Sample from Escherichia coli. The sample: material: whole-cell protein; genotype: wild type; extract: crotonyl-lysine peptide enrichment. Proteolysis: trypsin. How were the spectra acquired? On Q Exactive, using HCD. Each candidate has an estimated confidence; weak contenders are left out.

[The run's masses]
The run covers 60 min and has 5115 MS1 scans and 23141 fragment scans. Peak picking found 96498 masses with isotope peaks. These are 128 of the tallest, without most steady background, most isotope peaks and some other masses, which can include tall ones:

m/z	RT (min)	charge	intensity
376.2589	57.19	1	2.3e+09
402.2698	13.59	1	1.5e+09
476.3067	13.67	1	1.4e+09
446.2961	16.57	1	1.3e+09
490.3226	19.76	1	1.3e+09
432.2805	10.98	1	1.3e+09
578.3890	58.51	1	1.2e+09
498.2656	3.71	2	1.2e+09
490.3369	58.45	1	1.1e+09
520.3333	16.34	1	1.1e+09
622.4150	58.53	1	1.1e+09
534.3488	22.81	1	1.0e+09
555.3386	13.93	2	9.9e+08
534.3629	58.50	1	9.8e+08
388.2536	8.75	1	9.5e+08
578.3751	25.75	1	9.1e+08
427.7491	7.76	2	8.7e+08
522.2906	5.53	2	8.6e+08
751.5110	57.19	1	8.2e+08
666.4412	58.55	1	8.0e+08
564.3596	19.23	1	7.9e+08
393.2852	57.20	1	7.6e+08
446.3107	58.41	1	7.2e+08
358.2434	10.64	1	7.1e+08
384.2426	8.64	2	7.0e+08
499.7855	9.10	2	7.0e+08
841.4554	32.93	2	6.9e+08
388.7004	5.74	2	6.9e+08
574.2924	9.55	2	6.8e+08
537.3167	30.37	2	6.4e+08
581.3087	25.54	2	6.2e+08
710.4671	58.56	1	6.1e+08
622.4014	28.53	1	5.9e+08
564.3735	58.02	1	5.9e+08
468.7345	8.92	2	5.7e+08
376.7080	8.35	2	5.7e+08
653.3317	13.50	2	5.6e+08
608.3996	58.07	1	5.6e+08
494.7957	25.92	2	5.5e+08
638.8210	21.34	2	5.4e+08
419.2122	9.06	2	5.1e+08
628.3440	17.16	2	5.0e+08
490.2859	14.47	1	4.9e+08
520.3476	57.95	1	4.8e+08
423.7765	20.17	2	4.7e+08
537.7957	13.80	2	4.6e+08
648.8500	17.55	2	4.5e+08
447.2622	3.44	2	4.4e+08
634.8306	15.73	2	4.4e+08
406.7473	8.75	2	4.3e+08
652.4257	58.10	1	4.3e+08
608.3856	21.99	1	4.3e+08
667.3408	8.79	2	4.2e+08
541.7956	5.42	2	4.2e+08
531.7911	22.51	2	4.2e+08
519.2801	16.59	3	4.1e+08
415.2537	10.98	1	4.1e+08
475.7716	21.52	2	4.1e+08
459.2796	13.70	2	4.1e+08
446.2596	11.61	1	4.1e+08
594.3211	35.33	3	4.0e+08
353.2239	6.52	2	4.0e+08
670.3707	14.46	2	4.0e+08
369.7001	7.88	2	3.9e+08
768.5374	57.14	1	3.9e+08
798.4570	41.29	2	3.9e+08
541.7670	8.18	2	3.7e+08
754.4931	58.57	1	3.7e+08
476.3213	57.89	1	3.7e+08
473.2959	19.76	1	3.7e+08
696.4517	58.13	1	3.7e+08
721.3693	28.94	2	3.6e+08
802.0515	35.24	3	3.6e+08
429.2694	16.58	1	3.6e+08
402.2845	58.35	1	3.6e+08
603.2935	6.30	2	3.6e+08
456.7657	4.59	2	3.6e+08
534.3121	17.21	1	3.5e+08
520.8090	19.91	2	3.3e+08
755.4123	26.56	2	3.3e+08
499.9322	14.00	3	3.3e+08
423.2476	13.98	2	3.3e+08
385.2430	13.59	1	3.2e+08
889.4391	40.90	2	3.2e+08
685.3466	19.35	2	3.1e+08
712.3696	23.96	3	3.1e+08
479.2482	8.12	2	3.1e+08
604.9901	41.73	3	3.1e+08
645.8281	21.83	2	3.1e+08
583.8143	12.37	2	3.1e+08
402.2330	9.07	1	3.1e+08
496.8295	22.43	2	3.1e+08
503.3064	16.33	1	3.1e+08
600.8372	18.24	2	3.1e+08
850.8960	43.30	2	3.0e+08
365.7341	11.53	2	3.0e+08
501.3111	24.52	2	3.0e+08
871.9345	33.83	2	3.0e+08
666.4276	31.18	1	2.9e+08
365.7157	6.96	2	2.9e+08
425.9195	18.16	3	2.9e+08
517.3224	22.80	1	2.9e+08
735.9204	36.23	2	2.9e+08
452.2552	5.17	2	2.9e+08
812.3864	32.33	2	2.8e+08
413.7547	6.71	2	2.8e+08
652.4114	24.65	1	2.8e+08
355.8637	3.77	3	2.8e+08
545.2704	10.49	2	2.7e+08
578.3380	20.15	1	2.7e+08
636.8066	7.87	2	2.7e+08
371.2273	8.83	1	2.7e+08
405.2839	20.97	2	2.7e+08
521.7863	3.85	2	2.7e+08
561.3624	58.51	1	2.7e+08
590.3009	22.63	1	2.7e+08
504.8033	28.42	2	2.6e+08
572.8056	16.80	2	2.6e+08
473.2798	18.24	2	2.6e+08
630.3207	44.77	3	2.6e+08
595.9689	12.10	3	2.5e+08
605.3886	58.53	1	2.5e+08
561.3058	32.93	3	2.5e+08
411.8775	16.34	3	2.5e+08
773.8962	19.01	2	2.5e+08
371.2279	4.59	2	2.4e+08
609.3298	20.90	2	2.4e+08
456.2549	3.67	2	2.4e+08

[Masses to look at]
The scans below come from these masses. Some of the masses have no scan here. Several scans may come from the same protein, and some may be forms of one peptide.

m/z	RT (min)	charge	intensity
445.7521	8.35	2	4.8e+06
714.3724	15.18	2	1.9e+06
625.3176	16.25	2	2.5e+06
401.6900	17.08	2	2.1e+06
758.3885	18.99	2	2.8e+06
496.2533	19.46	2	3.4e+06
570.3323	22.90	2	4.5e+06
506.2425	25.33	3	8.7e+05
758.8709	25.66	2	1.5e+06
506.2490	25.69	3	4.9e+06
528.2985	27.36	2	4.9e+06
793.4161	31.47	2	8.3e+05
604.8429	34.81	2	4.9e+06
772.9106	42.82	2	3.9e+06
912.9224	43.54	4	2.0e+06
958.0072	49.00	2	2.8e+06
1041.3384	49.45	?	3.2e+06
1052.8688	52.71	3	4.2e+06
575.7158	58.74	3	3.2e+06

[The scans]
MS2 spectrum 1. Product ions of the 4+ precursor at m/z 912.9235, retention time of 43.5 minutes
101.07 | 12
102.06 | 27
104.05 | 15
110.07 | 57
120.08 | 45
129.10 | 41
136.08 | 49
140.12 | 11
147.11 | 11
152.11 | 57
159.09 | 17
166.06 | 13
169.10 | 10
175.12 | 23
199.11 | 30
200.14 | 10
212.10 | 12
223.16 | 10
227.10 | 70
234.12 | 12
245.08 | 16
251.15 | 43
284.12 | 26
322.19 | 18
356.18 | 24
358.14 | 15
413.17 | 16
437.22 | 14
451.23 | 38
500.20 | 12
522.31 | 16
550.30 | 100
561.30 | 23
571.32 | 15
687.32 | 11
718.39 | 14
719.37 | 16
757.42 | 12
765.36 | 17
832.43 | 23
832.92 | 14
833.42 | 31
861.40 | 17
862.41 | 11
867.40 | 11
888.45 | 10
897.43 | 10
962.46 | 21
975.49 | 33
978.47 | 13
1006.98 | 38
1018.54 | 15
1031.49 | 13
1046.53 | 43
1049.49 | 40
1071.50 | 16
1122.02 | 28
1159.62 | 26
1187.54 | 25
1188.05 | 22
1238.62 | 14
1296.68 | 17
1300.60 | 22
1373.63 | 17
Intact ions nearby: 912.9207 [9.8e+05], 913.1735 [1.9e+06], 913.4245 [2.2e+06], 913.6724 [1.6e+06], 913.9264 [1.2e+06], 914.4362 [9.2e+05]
Peptide matches:
1) IHAEVPADESPEMTEGYEGFYHLASMK(+68.03)GTVER, 99%
Protein: Peptidase T (pepT, P65804)
Fragment ions: 175.12 y1 +R | 561.30 y5 | 757.42 y6 +K(+68.03) | 975.49 y8 +SM | 1046.53 y9 +A | 1159.62 y10 +L | 1296.68 y11 +H | 978.47 y16²⁺ | 1006.98 y17²⁺ +G | 1071.50 y18²⁺ +E | 1122.02 y19²⁺ +T | 1300.60 y22²⁺ +PEM | 867.40 y22³⁺ | 251.15 b2 +IH | 322.19 b3 +A | 451.23 b4 +E | 550.30 b5 +V | 718.39 b7 +PA | 833.42 b8 +D | 962.46 b9 +E | 1049.49 b10 +S | 1031.49 b10-H2O | 223.16 a2 | 522.31 a5 | 169.10 int(PA) | 199.11 int(PE-CO) | 227.10 int(PE) | 245.08 int(DE) | 284.12 int(PAD) | 358.14 int(PEM) | 413.17 int(PADE) | 437.22 int(HAEV) | 500.20 int(PADES) | 102.06 imm E | 104.05 imm M | 110.07 imm H | 120.08 imm F | 136.08 imm Y

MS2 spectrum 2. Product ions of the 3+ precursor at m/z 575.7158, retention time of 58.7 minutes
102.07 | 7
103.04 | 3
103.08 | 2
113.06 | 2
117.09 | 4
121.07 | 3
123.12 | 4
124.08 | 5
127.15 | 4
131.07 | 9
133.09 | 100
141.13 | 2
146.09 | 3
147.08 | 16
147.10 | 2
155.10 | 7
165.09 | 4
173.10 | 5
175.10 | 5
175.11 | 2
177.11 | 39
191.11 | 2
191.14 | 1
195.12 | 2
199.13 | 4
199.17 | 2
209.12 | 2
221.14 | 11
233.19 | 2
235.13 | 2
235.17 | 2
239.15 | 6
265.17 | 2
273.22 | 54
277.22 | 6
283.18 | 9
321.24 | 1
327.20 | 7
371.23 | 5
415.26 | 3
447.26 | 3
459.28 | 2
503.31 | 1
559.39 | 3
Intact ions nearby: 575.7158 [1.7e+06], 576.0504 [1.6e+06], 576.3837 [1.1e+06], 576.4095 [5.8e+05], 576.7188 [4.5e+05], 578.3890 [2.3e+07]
Peptide matches: unidentified

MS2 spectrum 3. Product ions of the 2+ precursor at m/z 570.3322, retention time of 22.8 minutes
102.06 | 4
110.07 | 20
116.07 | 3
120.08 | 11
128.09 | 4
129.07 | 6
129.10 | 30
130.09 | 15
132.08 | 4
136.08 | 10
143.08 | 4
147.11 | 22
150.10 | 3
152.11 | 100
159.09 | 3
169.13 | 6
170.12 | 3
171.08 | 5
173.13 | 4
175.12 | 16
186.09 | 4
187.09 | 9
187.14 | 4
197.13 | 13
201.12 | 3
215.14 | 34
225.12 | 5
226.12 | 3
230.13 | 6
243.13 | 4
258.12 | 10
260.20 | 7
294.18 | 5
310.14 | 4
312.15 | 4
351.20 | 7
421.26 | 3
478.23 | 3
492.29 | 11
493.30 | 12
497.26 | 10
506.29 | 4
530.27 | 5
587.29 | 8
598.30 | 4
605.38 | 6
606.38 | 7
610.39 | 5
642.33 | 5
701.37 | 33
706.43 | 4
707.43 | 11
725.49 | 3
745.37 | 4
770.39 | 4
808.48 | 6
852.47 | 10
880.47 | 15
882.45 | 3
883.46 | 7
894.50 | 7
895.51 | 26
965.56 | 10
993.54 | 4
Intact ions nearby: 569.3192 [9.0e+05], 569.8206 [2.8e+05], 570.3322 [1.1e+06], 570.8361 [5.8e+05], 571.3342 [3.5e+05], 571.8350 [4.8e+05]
Peptide matches: no confident match
Part of the spectrum fits: EISTTIAFVR, charge 2, m/z 568.82; its peaks: 175.12 y1 | 243.13 b2 | 421.26 y3 | 492.29 y4 | 605.38 y5 | 706.43 y6 | 894.50 y8

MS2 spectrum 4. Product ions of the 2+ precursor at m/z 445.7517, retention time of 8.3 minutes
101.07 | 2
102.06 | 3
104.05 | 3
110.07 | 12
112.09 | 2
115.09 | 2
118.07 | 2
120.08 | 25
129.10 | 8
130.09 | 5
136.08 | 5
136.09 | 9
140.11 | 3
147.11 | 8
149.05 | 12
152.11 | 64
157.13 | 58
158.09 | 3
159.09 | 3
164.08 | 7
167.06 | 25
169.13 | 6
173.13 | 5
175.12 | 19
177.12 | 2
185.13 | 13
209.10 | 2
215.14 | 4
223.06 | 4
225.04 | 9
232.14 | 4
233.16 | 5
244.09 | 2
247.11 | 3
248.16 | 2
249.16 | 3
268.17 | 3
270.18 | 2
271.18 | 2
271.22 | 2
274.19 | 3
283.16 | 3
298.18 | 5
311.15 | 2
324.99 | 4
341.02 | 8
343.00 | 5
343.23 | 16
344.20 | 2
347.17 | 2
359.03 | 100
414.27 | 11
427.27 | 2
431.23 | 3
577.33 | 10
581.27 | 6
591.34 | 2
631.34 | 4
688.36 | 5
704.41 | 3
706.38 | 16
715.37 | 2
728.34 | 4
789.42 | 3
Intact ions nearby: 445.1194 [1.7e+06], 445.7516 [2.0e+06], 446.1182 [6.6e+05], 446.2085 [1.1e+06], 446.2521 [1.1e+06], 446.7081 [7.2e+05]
Peptide matches:
1) AIEYAK(+68.03)K, 90%
Protein: Guanosine-inosine kinase (gsk, P0AEW8)
Fragment ions: 147.11 y1 +K | 343.23 y2 +K(+68.03) | 414.27 y3 +A | 577.33 y4 +Y | 706.38 y5 +E | 185.13 b2 +AI | 129.10 y1-H2O | 130.09 y1-NH3 | 688.36 y5-H2O | 157.13 a2 | 431.23 int(YAK(+68.03)) | 102.06 imm E | 136.08 imm Y

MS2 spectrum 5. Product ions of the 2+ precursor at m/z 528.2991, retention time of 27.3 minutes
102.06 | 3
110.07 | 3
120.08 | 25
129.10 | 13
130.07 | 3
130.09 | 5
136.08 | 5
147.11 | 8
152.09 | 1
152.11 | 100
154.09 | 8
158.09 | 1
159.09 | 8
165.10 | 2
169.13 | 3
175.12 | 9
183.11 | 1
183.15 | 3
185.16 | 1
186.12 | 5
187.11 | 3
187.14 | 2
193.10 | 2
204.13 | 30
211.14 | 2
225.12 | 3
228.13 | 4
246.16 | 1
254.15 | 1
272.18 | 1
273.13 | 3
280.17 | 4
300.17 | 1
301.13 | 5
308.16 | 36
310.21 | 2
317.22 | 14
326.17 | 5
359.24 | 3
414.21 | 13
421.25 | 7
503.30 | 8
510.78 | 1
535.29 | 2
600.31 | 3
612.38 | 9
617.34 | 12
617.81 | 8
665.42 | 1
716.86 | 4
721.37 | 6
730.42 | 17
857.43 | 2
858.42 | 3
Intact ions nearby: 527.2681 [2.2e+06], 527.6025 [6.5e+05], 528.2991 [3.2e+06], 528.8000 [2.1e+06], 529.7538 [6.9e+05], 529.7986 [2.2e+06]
Peptide matches:
1) EK(+68.03)LNWLGK, 99%
Protein: UPF0114 protein YqhA (yqhA, P67245)
Fragment ions: 147.11 y1 +K | 204.13 y2 +G | 317.22 y3 +L | 503.30 y4 +W | 617.34 y5 +N | 730.42 y6 +L | 326.17 b2 +EK(+68.03) | 129.10 y1-H2O | 130.09 y1-NH3 | 186.12 y2-H2O | 187.11 y2-NH3 | 600.31 y5-NH3 | 308.16 b2-H2O | 421.25 b3-H2O | 535.29 b4-H2O | 721.37 b5-H2O | 102.06 a1 | 414.21 int(LNW) | 159.09 imm W

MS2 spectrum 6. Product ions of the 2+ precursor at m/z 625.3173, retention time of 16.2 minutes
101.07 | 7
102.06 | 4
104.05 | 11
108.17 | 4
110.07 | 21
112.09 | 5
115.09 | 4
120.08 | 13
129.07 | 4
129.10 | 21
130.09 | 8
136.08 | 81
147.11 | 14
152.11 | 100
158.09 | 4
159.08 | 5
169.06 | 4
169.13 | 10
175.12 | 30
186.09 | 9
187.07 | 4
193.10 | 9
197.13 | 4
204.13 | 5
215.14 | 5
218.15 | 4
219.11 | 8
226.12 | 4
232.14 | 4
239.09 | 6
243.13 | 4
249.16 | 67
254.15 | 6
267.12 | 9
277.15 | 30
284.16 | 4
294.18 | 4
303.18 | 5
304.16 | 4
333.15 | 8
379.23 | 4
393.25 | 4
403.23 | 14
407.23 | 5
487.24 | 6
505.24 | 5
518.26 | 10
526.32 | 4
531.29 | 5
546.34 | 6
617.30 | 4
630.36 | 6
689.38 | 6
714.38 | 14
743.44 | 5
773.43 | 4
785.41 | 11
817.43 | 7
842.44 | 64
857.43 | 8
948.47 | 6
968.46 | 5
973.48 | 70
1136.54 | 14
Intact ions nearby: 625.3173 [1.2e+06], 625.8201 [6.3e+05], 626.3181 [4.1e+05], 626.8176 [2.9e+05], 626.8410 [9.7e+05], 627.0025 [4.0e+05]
Peptide matches:
1) IYMGAK(+68.03)DVER, 99%
Protein: Tryptophan synthase beta chain (trpB, Q8X7B6)
Fragment ions: 175.12 y1 +R | 304.16 y2 +E | 403.23 y3 +V | 518.26 y4 +D | 714.38 y5 +K(+68.03) | 785.41 y6 +A | 842.44 y7 +G | 973.48 y8 +M | 487.24 y8²⁺ | 1136.54 y9 +Y | 277.15 b2 +IY | 158.09 y1-NH3 | 249.16 a2 | 101.07 int(GA-CO) | 129.07 int(GA) | 102.06 imm E | 104.05 imm M | 112.09 imm R-NH3 | 136.08 imm Y

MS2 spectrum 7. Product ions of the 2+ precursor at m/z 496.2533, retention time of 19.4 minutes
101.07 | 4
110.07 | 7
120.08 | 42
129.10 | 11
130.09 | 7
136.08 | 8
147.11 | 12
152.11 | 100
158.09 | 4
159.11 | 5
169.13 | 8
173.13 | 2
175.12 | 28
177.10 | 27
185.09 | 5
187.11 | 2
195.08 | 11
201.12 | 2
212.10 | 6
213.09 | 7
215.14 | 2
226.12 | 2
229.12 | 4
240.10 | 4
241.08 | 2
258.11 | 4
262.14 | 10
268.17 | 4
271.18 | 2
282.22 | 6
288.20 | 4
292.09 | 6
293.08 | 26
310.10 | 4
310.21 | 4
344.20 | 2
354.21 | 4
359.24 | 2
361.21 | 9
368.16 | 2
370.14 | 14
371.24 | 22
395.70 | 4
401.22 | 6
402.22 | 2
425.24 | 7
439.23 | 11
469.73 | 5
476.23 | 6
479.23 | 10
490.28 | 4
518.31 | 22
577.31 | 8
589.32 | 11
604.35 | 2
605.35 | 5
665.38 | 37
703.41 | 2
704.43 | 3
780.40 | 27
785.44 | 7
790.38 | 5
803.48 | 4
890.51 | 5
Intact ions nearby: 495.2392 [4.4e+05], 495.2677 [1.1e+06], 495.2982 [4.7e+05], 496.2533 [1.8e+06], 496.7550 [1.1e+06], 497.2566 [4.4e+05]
Peptide matches:
1) NPDFFK(+68.03)R, 99%
Protein: Cyclopropane-fatty-acyl-phospholipid synthase (cfa, P0A9H7)
Fragment ions: 175.12 y1 +R | 371.24 y2 +K(+68.03) | 518.31 y3 +F | 665.38 y4 +F | 780.40 y5 +D | 439.23 y6²⁺ +P | 212.10 b2 +NP | 158.09 y1-NH3 | 354.21 y2-NH3 | 195.08 b2-NH3 | 310.10 b3-NH3 | 120.08 imm F

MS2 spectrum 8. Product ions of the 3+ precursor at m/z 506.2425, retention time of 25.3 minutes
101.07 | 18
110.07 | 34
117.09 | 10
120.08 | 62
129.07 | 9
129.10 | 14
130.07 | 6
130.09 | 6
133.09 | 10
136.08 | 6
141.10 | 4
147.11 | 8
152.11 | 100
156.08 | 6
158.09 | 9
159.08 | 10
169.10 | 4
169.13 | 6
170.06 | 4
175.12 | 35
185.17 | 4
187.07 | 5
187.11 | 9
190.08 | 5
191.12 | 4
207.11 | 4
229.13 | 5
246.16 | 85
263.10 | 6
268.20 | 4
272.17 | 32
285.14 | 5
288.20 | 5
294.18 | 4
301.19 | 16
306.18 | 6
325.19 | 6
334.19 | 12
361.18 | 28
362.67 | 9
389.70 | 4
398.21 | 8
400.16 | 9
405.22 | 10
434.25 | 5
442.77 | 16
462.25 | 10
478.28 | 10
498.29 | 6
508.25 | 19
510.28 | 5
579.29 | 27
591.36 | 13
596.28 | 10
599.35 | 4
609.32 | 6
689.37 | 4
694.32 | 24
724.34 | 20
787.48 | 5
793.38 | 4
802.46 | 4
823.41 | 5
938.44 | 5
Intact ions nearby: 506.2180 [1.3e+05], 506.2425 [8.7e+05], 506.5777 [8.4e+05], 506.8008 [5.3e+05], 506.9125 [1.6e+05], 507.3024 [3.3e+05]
Peptide matches:
1) GAK(+68.03)HFDVDAFDAR, 99%
Protein: Peptidase T (pepT, P65804)
Fragment ions: 175.12 y1 +R | 246.16 y2 +A | 361.18 y3 +D | 508.25 y4 +F | 579.29 y5 +A | 694.32 y6 +D | 793.38 y7 +V | 129.07 b2 +GA | 325.19 b3 +K(+68.03) | 462.25 b4 +H | 609.32 b5 +F | 724.34 b6 +D | 362.67 b6²⁺ | 823.41 b7 +V | 938.44 b8 +D | 158.09 y1-NH3 | 229.13 y2-NH3 | 101.07 a2 | 434.25 a4 | 159.08 int(DA-CO) | 187.07 int(DA) | 263.10 int(FD) | 285.14 int(HF) | 400.16 int(HFD) | 596.28 int(K(+68.03)HFD) | 110.07 imm H | 120.08 imm F

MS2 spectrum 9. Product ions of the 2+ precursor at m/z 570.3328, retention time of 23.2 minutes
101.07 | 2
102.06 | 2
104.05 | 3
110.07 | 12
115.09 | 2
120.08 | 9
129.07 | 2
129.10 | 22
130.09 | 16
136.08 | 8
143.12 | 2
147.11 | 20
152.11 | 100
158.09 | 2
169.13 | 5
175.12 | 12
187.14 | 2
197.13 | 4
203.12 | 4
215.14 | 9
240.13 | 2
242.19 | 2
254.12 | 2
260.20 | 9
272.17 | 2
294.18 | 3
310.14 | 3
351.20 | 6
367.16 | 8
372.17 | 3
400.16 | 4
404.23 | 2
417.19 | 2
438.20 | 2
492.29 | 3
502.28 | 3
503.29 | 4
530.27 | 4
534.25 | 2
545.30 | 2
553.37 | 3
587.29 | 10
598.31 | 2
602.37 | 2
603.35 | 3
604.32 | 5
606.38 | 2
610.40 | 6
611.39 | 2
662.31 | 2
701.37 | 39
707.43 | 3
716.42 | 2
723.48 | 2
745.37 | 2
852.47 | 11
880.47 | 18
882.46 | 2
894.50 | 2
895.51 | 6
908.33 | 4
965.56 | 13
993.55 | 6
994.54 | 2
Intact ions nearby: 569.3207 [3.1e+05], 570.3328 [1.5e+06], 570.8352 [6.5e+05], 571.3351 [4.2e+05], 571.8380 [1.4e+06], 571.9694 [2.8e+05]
Peptide matches:
1) (+42.01)-M(+15.99)RAIGK(+68.03)PLK, 30%
2) (+42.01)-M(+15.99)RAIGK(+68.03)LPK, 5%
These differ by one swap of neighbours.
Fragment ions (first sequence): 147.11 y1 +K | 260.20 y2 +L | 553.37 y4 +K(+68.03)P | 610.40 y5 +G | 723.48 y6 +I | 417.19 b3 +(+42.01)-M(+15.99)RA | 530.27 b4 +I | 587.29 b5 +G | 880.47 b7 +K(+68.03)P | 993.55 b8 +L | 129.10 y1-H2O | 130.09 y1-NH3 | 242.19 y2-H2O | 400.16 b3-NH3 | 502.28 a4 | 852.47 a7 | 965.56 a8 | 351.20 int(GK(+68.03)P) | 104.05 imm M

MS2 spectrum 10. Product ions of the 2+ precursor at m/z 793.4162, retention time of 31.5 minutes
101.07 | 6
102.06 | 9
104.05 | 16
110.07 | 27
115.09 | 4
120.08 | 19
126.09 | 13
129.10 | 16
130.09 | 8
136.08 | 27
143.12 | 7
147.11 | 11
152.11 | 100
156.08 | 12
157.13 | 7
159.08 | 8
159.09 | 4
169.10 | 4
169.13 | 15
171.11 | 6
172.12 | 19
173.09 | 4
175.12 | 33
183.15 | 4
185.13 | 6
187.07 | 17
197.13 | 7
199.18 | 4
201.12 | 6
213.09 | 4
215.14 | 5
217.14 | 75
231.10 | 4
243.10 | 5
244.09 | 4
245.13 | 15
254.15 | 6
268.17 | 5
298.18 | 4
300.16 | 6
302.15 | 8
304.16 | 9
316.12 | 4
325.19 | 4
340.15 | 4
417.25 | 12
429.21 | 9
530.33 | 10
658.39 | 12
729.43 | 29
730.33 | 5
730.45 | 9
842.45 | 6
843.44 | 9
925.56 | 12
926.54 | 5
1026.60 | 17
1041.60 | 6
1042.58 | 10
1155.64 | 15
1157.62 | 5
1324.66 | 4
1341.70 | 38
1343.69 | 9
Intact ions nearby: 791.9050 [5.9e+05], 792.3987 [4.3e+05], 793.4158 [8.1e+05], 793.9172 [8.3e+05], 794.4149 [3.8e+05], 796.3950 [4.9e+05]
Peptide matches:
1) MIGEETK(+68.03)AQILER, 99%
Protein: Tryptophan synthase beta chain (trpB, Q8X7B6)
Fragment ions: 175.12 y1 +R | 304.16 y2 +E | 417.25 y3 +L | 530.33 y4 +I | 658.39 y5 +Q | 729.43 y6 +A | 925.56 y7 +K(+68.03) | 1026.60 y8 +T | 1155.64 y9 +E | 1341.70 y11 +GE | 245.13 b2 +MI | 302.15 b3 +G | 429.21 b7²⁺ | 1324.66 y11-NH3 | 217.14 a2 | 300.16 int(IGE) | 101.07 imm Q | 102.06 imm E | 104.05 imm M

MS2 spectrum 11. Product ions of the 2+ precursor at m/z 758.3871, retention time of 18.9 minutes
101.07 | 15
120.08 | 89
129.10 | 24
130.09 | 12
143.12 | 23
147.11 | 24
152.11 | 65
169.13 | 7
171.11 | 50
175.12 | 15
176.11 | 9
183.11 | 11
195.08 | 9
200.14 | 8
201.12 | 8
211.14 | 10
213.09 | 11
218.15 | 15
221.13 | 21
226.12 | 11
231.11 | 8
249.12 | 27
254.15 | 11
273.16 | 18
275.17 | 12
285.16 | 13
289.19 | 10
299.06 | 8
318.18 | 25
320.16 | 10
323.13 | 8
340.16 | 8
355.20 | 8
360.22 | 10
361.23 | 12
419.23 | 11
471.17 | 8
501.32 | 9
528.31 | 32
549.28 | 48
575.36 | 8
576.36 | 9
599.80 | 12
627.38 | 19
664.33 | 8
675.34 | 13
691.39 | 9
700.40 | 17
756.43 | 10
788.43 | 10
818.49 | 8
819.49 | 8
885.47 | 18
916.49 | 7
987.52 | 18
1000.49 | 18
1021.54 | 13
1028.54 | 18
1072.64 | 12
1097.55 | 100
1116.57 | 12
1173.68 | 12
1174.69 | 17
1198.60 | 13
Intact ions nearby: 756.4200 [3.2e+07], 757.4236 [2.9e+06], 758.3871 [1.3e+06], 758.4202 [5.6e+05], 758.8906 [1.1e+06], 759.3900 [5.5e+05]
Peptide matches:
1) VAFTPDEEVGK(+68.03)GAK, 99%
Protein: Peptidase T (pepT, P65804)
Fragment ions: 147.11 y1 +K | 218.15 y2 +A | 275.17 y3 +G | 528.31 y5 +GK(+68.03) | 627.38 y6 +V | 756.43 y7 +E | 885.47 y8 +E | 1000.49 y9 +D | 1097.55 y10 +P | 549.28 y10²⁺ | 1198.60 y11 +T | 599.80 y11²⁺ | 171.11 b2 +VA | 318.18 b3 +F | 419.23 b4 +T | 129.10 y1-H2O | 130.09 y1-NH3 | 200.14 y2-H2O | 201.12 y2-NH3 | 664.33 y12-H2O²⁺ | 143.12 a2 | 213.09 int(PD) | 221.13 int(FT-CO) | 231.11 int(FT-H2O) | 249.12 int(FT) | 254.15 int(GK(+68.03)) | 320.16 int(AFT) | 471.17 int(PDEE) | 120.08 imm F

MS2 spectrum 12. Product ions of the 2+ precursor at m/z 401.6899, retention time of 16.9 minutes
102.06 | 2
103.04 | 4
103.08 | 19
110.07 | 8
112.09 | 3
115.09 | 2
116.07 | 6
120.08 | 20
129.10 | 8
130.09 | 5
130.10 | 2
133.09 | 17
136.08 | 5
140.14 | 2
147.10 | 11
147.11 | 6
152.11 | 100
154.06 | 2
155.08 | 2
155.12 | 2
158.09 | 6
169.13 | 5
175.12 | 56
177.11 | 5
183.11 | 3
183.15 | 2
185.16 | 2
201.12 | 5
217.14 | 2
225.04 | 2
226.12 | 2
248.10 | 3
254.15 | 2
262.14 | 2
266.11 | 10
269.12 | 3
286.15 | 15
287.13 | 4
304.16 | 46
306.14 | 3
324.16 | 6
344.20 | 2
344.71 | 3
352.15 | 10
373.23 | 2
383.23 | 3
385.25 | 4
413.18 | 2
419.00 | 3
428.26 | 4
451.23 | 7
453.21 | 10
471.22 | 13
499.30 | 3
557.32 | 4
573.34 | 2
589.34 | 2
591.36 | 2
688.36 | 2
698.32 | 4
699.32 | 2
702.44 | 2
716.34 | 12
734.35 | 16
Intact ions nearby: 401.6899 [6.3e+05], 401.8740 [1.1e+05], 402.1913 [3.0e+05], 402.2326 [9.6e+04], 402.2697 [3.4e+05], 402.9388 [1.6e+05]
Peptide matches: not identified

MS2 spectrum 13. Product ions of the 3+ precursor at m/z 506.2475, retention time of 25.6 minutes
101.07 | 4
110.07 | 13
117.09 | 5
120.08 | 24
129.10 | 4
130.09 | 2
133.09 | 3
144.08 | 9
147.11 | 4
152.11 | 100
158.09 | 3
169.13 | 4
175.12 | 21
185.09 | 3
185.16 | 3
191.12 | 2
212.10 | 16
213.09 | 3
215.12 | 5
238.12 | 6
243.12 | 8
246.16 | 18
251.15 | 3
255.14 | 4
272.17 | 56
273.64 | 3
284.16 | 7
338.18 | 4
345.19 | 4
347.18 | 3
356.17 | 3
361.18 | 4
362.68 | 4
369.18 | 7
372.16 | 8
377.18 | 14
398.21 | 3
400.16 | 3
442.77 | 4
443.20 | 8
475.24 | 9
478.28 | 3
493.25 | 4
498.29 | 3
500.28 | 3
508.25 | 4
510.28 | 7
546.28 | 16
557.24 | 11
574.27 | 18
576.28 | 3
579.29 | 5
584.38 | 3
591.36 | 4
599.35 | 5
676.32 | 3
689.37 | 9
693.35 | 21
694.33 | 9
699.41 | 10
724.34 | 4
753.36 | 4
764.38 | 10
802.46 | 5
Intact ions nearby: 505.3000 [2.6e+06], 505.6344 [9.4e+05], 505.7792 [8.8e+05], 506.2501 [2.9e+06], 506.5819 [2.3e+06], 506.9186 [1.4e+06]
Same precursor as scan 8 and at about the same time. Recurring here: that scan's b6, b6²⁺, y1, y2, y3, y4 and y5.
Peptide matches:
1) GAK(+68.03)HFDVDAFDAR, 90%
Protein: Peptidase T (pepT, P65804)
Fragment ions: 175.12 y1 +R | 246.16 y2 +A | 361.18 y3 +D | 508.25 y4 +F | 579.29 y5 +A | 724.34 b6 | 362.68 b6²⁺ | 158.09 y1-NH3 | 101.07 a2 | 110.07 imm H | 120.08 imm F

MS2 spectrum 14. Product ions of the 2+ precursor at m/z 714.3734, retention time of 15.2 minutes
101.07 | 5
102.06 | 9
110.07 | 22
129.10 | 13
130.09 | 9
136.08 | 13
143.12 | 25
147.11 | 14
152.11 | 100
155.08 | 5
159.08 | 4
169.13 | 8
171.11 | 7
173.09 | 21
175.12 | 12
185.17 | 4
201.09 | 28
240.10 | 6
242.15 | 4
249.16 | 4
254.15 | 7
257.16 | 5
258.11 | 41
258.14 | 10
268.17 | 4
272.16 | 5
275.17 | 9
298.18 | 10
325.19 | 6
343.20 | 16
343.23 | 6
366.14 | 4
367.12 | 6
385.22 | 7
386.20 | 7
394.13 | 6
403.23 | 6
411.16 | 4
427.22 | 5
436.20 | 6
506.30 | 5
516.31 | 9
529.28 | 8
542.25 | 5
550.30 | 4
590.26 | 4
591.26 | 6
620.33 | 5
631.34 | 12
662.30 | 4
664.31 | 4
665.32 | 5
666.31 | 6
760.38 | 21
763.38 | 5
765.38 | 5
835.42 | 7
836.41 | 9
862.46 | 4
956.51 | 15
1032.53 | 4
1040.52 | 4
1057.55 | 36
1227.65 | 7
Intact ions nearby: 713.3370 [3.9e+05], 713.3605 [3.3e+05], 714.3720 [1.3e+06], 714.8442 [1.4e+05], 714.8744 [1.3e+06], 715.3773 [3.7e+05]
Peptide matches:
1) AEGITK(+68.03)EDLQQK, 99%
Protein: Glutaredoxin 1 (grxA, P68688)
Fragment ions: 147.11 y1 +K | 275.17 y2 +Q | 403.23 y3 +Q | 516.31 y4 +L | 631.34 y5 +D | 760.38 y6 +E | 956.51 y7 +K(+68.03) | 1057.55 y8 +T | 529.28 y8²⁺ | 1227.65 y10 +GI | 201.09 b2 +AE | 258.11 b3 +G | 129.10 y1-H2O | 130.09 y1-NH3 | 257.16 y2-H2O | 258.14 y2-NH3 | 385.22 y3-H2O | 386.20 y3-NH3 | 1040.52 y8-NH3 | 240.10 b3-H2O | 173.09 a2 | 254.15 int(GIT-H2O) | 272.16 int(GIT) | 427.22 int(TK(+68.03)E) | 542.25 int(TK(+68.03)ED) | 101.07 imm Q | 102.06 imm E

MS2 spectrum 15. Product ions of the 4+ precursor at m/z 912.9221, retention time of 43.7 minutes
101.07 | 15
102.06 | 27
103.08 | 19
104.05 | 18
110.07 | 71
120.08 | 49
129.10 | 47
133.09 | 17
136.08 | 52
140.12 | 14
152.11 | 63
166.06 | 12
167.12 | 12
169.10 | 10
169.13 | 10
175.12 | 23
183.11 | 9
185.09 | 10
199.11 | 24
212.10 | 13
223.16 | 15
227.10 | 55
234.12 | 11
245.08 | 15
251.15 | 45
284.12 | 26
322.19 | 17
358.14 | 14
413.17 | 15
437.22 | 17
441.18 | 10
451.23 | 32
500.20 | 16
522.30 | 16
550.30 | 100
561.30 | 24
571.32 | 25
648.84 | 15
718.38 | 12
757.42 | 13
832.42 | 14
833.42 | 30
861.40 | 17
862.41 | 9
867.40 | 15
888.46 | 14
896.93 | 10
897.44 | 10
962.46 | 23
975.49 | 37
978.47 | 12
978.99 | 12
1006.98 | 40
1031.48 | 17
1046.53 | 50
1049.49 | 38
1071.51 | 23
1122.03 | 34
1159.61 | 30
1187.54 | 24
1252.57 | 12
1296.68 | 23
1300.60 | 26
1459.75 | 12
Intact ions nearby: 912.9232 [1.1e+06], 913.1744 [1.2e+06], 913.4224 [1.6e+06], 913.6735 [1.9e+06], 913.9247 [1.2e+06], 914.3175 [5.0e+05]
The same precursor as scan 1 and at about the same time. Shared peaks include that scan's y10, y11, y16²⁺, y17²⁺, y18²⁺, y19²⁺, y22²⁺ and y22³⁺.
Peptide matches:
1) IHAEVPADESPEMTEGYEGFYHLASMK(+68.03)GTVER, 99%
Protein: Peptidase T (pepT, P65804)
Fragment ions: 175.12 y1 +R | 561.30 y5 | 757.42 y6 +K(+68.03) | 888.46 y7 +M | 975.49 y8 +S | 1046.53 y9 +A | 1159.61 y10 +L | 1296.68 y11 +H | 648.84 y11²⁺ | 1459.75 y12 +Y | 832.42 y14²⁺ +GF | 896.93 y15²⁺ +E | 978.47 y16²⁺ +Y | 1006.98 y17²⁺ +G | 1071.51 y18²⁺ +E | 1122.03 y19²⁺ +T | 1187.54 y20²⁺ +M | 1300.60 y22²⁺ +PE | 867.40 y22³⁺ | 251.15 b2 +IH | 322.19 b3 +A | 451.23 b4 +E | 550.30 b5 +V | 718.38 b7 +PA | 833.42 b8 +D | 962.46 b9 +E | 1049.49 b10 +S | 1031.48 b10-H2O | 223.16 a2 | 522.30 a5 | 169.10 int(PA) | 185.09 int(SP) | 199.11 int(PE-CO) | 227.10 int(PE) | 245.08 int(DE) | 284.12 int(PAD) | 358.14 int(PEM) | 413.17 int(PADE) | 437.22 int(HAEV) | 500.20 int(PADES) | 102.06 imm E | 104.05 imm M | 110.07 imm H | 120.08 imm F | 136.08 imm Y

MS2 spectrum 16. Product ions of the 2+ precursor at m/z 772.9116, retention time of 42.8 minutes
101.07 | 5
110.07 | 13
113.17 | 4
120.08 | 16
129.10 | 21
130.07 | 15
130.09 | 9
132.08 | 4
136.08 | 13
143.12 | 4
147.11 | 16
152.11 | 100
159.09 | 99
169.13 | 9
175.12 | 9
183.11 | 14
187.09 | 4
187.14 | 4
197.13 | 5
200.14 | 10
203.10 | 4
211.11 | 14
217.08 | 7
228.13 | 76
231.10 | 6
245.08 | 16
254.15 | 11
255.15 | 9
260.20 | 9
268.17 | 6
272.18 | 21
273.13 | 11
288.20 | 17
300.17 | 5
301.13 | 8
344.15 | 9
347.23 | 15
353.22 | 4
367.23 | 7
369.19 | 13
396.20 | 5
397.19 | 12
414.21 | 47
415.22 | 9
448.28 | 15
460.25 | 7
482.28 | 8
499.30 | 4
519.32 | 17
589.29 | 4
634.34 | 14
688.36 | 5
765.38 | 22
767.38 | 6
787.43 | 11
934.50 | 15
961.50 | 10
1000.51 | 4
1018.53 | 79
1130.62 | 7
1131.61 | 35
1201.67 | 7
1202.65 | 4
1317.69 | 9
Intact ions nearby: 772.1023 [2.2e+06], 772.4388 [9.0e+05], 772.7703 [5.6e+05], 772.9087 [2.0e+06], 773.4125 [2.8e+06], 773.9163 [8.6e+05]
Peptide matches:
1) LNWLGK(+68.03)MDATSLK, 99%
Protein: UPF0114 protein YqhA (yqhA, P67245)
Fragment ions: 147.11 y1 +K | 260.20 y2 +L | 347.23 y3 +S | 448.28 y4 +T | 519.32 y5 +A | 634.34 y6 +D | 765.38 y7 +M | 961.50 y8 +K(+68.03) | 1018.53 y9 +G | 1131.61 y10 +L | 1317.69 y11 +W | 228.13 b2 +LN | 414.21 b3 +W | 129.10 y1-H2O | 130.09 y1-NH3 | 1000.51 y9-H2O | 211.11 b2-NH3 | 396.20 b3-H2O | 397.19 b3-NH3 | 200.14 a2 | 254.15 int(GK(+68.03)) | 272.18 int(WL-CO) | 273.13 int(NW-CO) | 300.17 int(WL) | 301.13 int(NW) | 367.23 int(LGK(+68.03)) | 159.09 imm W

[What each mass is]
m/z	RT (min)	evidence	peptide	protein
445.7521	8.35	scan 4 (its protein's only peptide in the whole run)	AIEYAK(+68.03)K	gsk (rests on one peptide)
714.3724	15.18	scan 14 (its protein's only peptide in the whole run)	AEGITK(+68.03)EDLQQK	grxA (rests on one peptide)
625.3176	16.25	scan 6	IYMGAK(+68.03)DVER	trpB
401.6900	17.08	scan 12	unassigned	-
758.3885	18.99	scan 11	VAFTPDEEVGK(+68.03)GAK	pepT
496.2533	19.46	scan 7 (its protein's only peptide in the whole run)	NPDFFK(+68.03)R	cfa (rests on one peptide)
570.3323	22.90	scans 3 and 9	(+42.01)-M(+15.99)RAIGK(+68.03)PLK (only a guess)	-
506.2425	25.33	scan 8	GAK(+68.03)HFDVDAFDAR	pepT
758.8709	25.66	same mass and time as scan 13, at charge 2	GAK(+68.03)HFDVDAFDAR	pepT
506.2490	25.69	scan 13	GAK(+68.03)HFDVDAFDAR	pepT
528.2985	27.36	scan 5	EK(+68.03)LNWLGK	yqhA
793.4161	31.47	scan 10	MIGEETK(+68.03)AQILER	trpB
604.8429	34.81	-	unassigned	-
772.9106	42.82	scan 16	LNWLGK(+68.03)MDATSLK	yqhA
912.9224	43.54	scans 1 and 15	IHAEVPADESPEMTEGYEGFYHLASMK(+68.03)GTVER	pepT
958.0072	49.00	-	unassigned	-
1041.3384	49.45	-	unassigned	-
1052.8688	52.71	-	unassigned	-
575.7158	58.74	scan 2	unassigned	-

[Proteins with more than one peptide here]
- Scans 1, 8, 11, 13 and 15: 3 peptides of Peptidase T (pepT, P65804). These scans cover residues 167-190 and 241-272 of its 408 residues.
- Scans 5 and 16: 2 peptides of UPF0114 protein YqhA (yqhA, P67245). These scans cover residues 92-106 of its 164 residues.
- Scans 6 and 10: 2 peptides of Tryptophan synthase beta chain (trpB, Q8X7B6). These scans cover residues 132-141 and 207-219 of its 397 residues.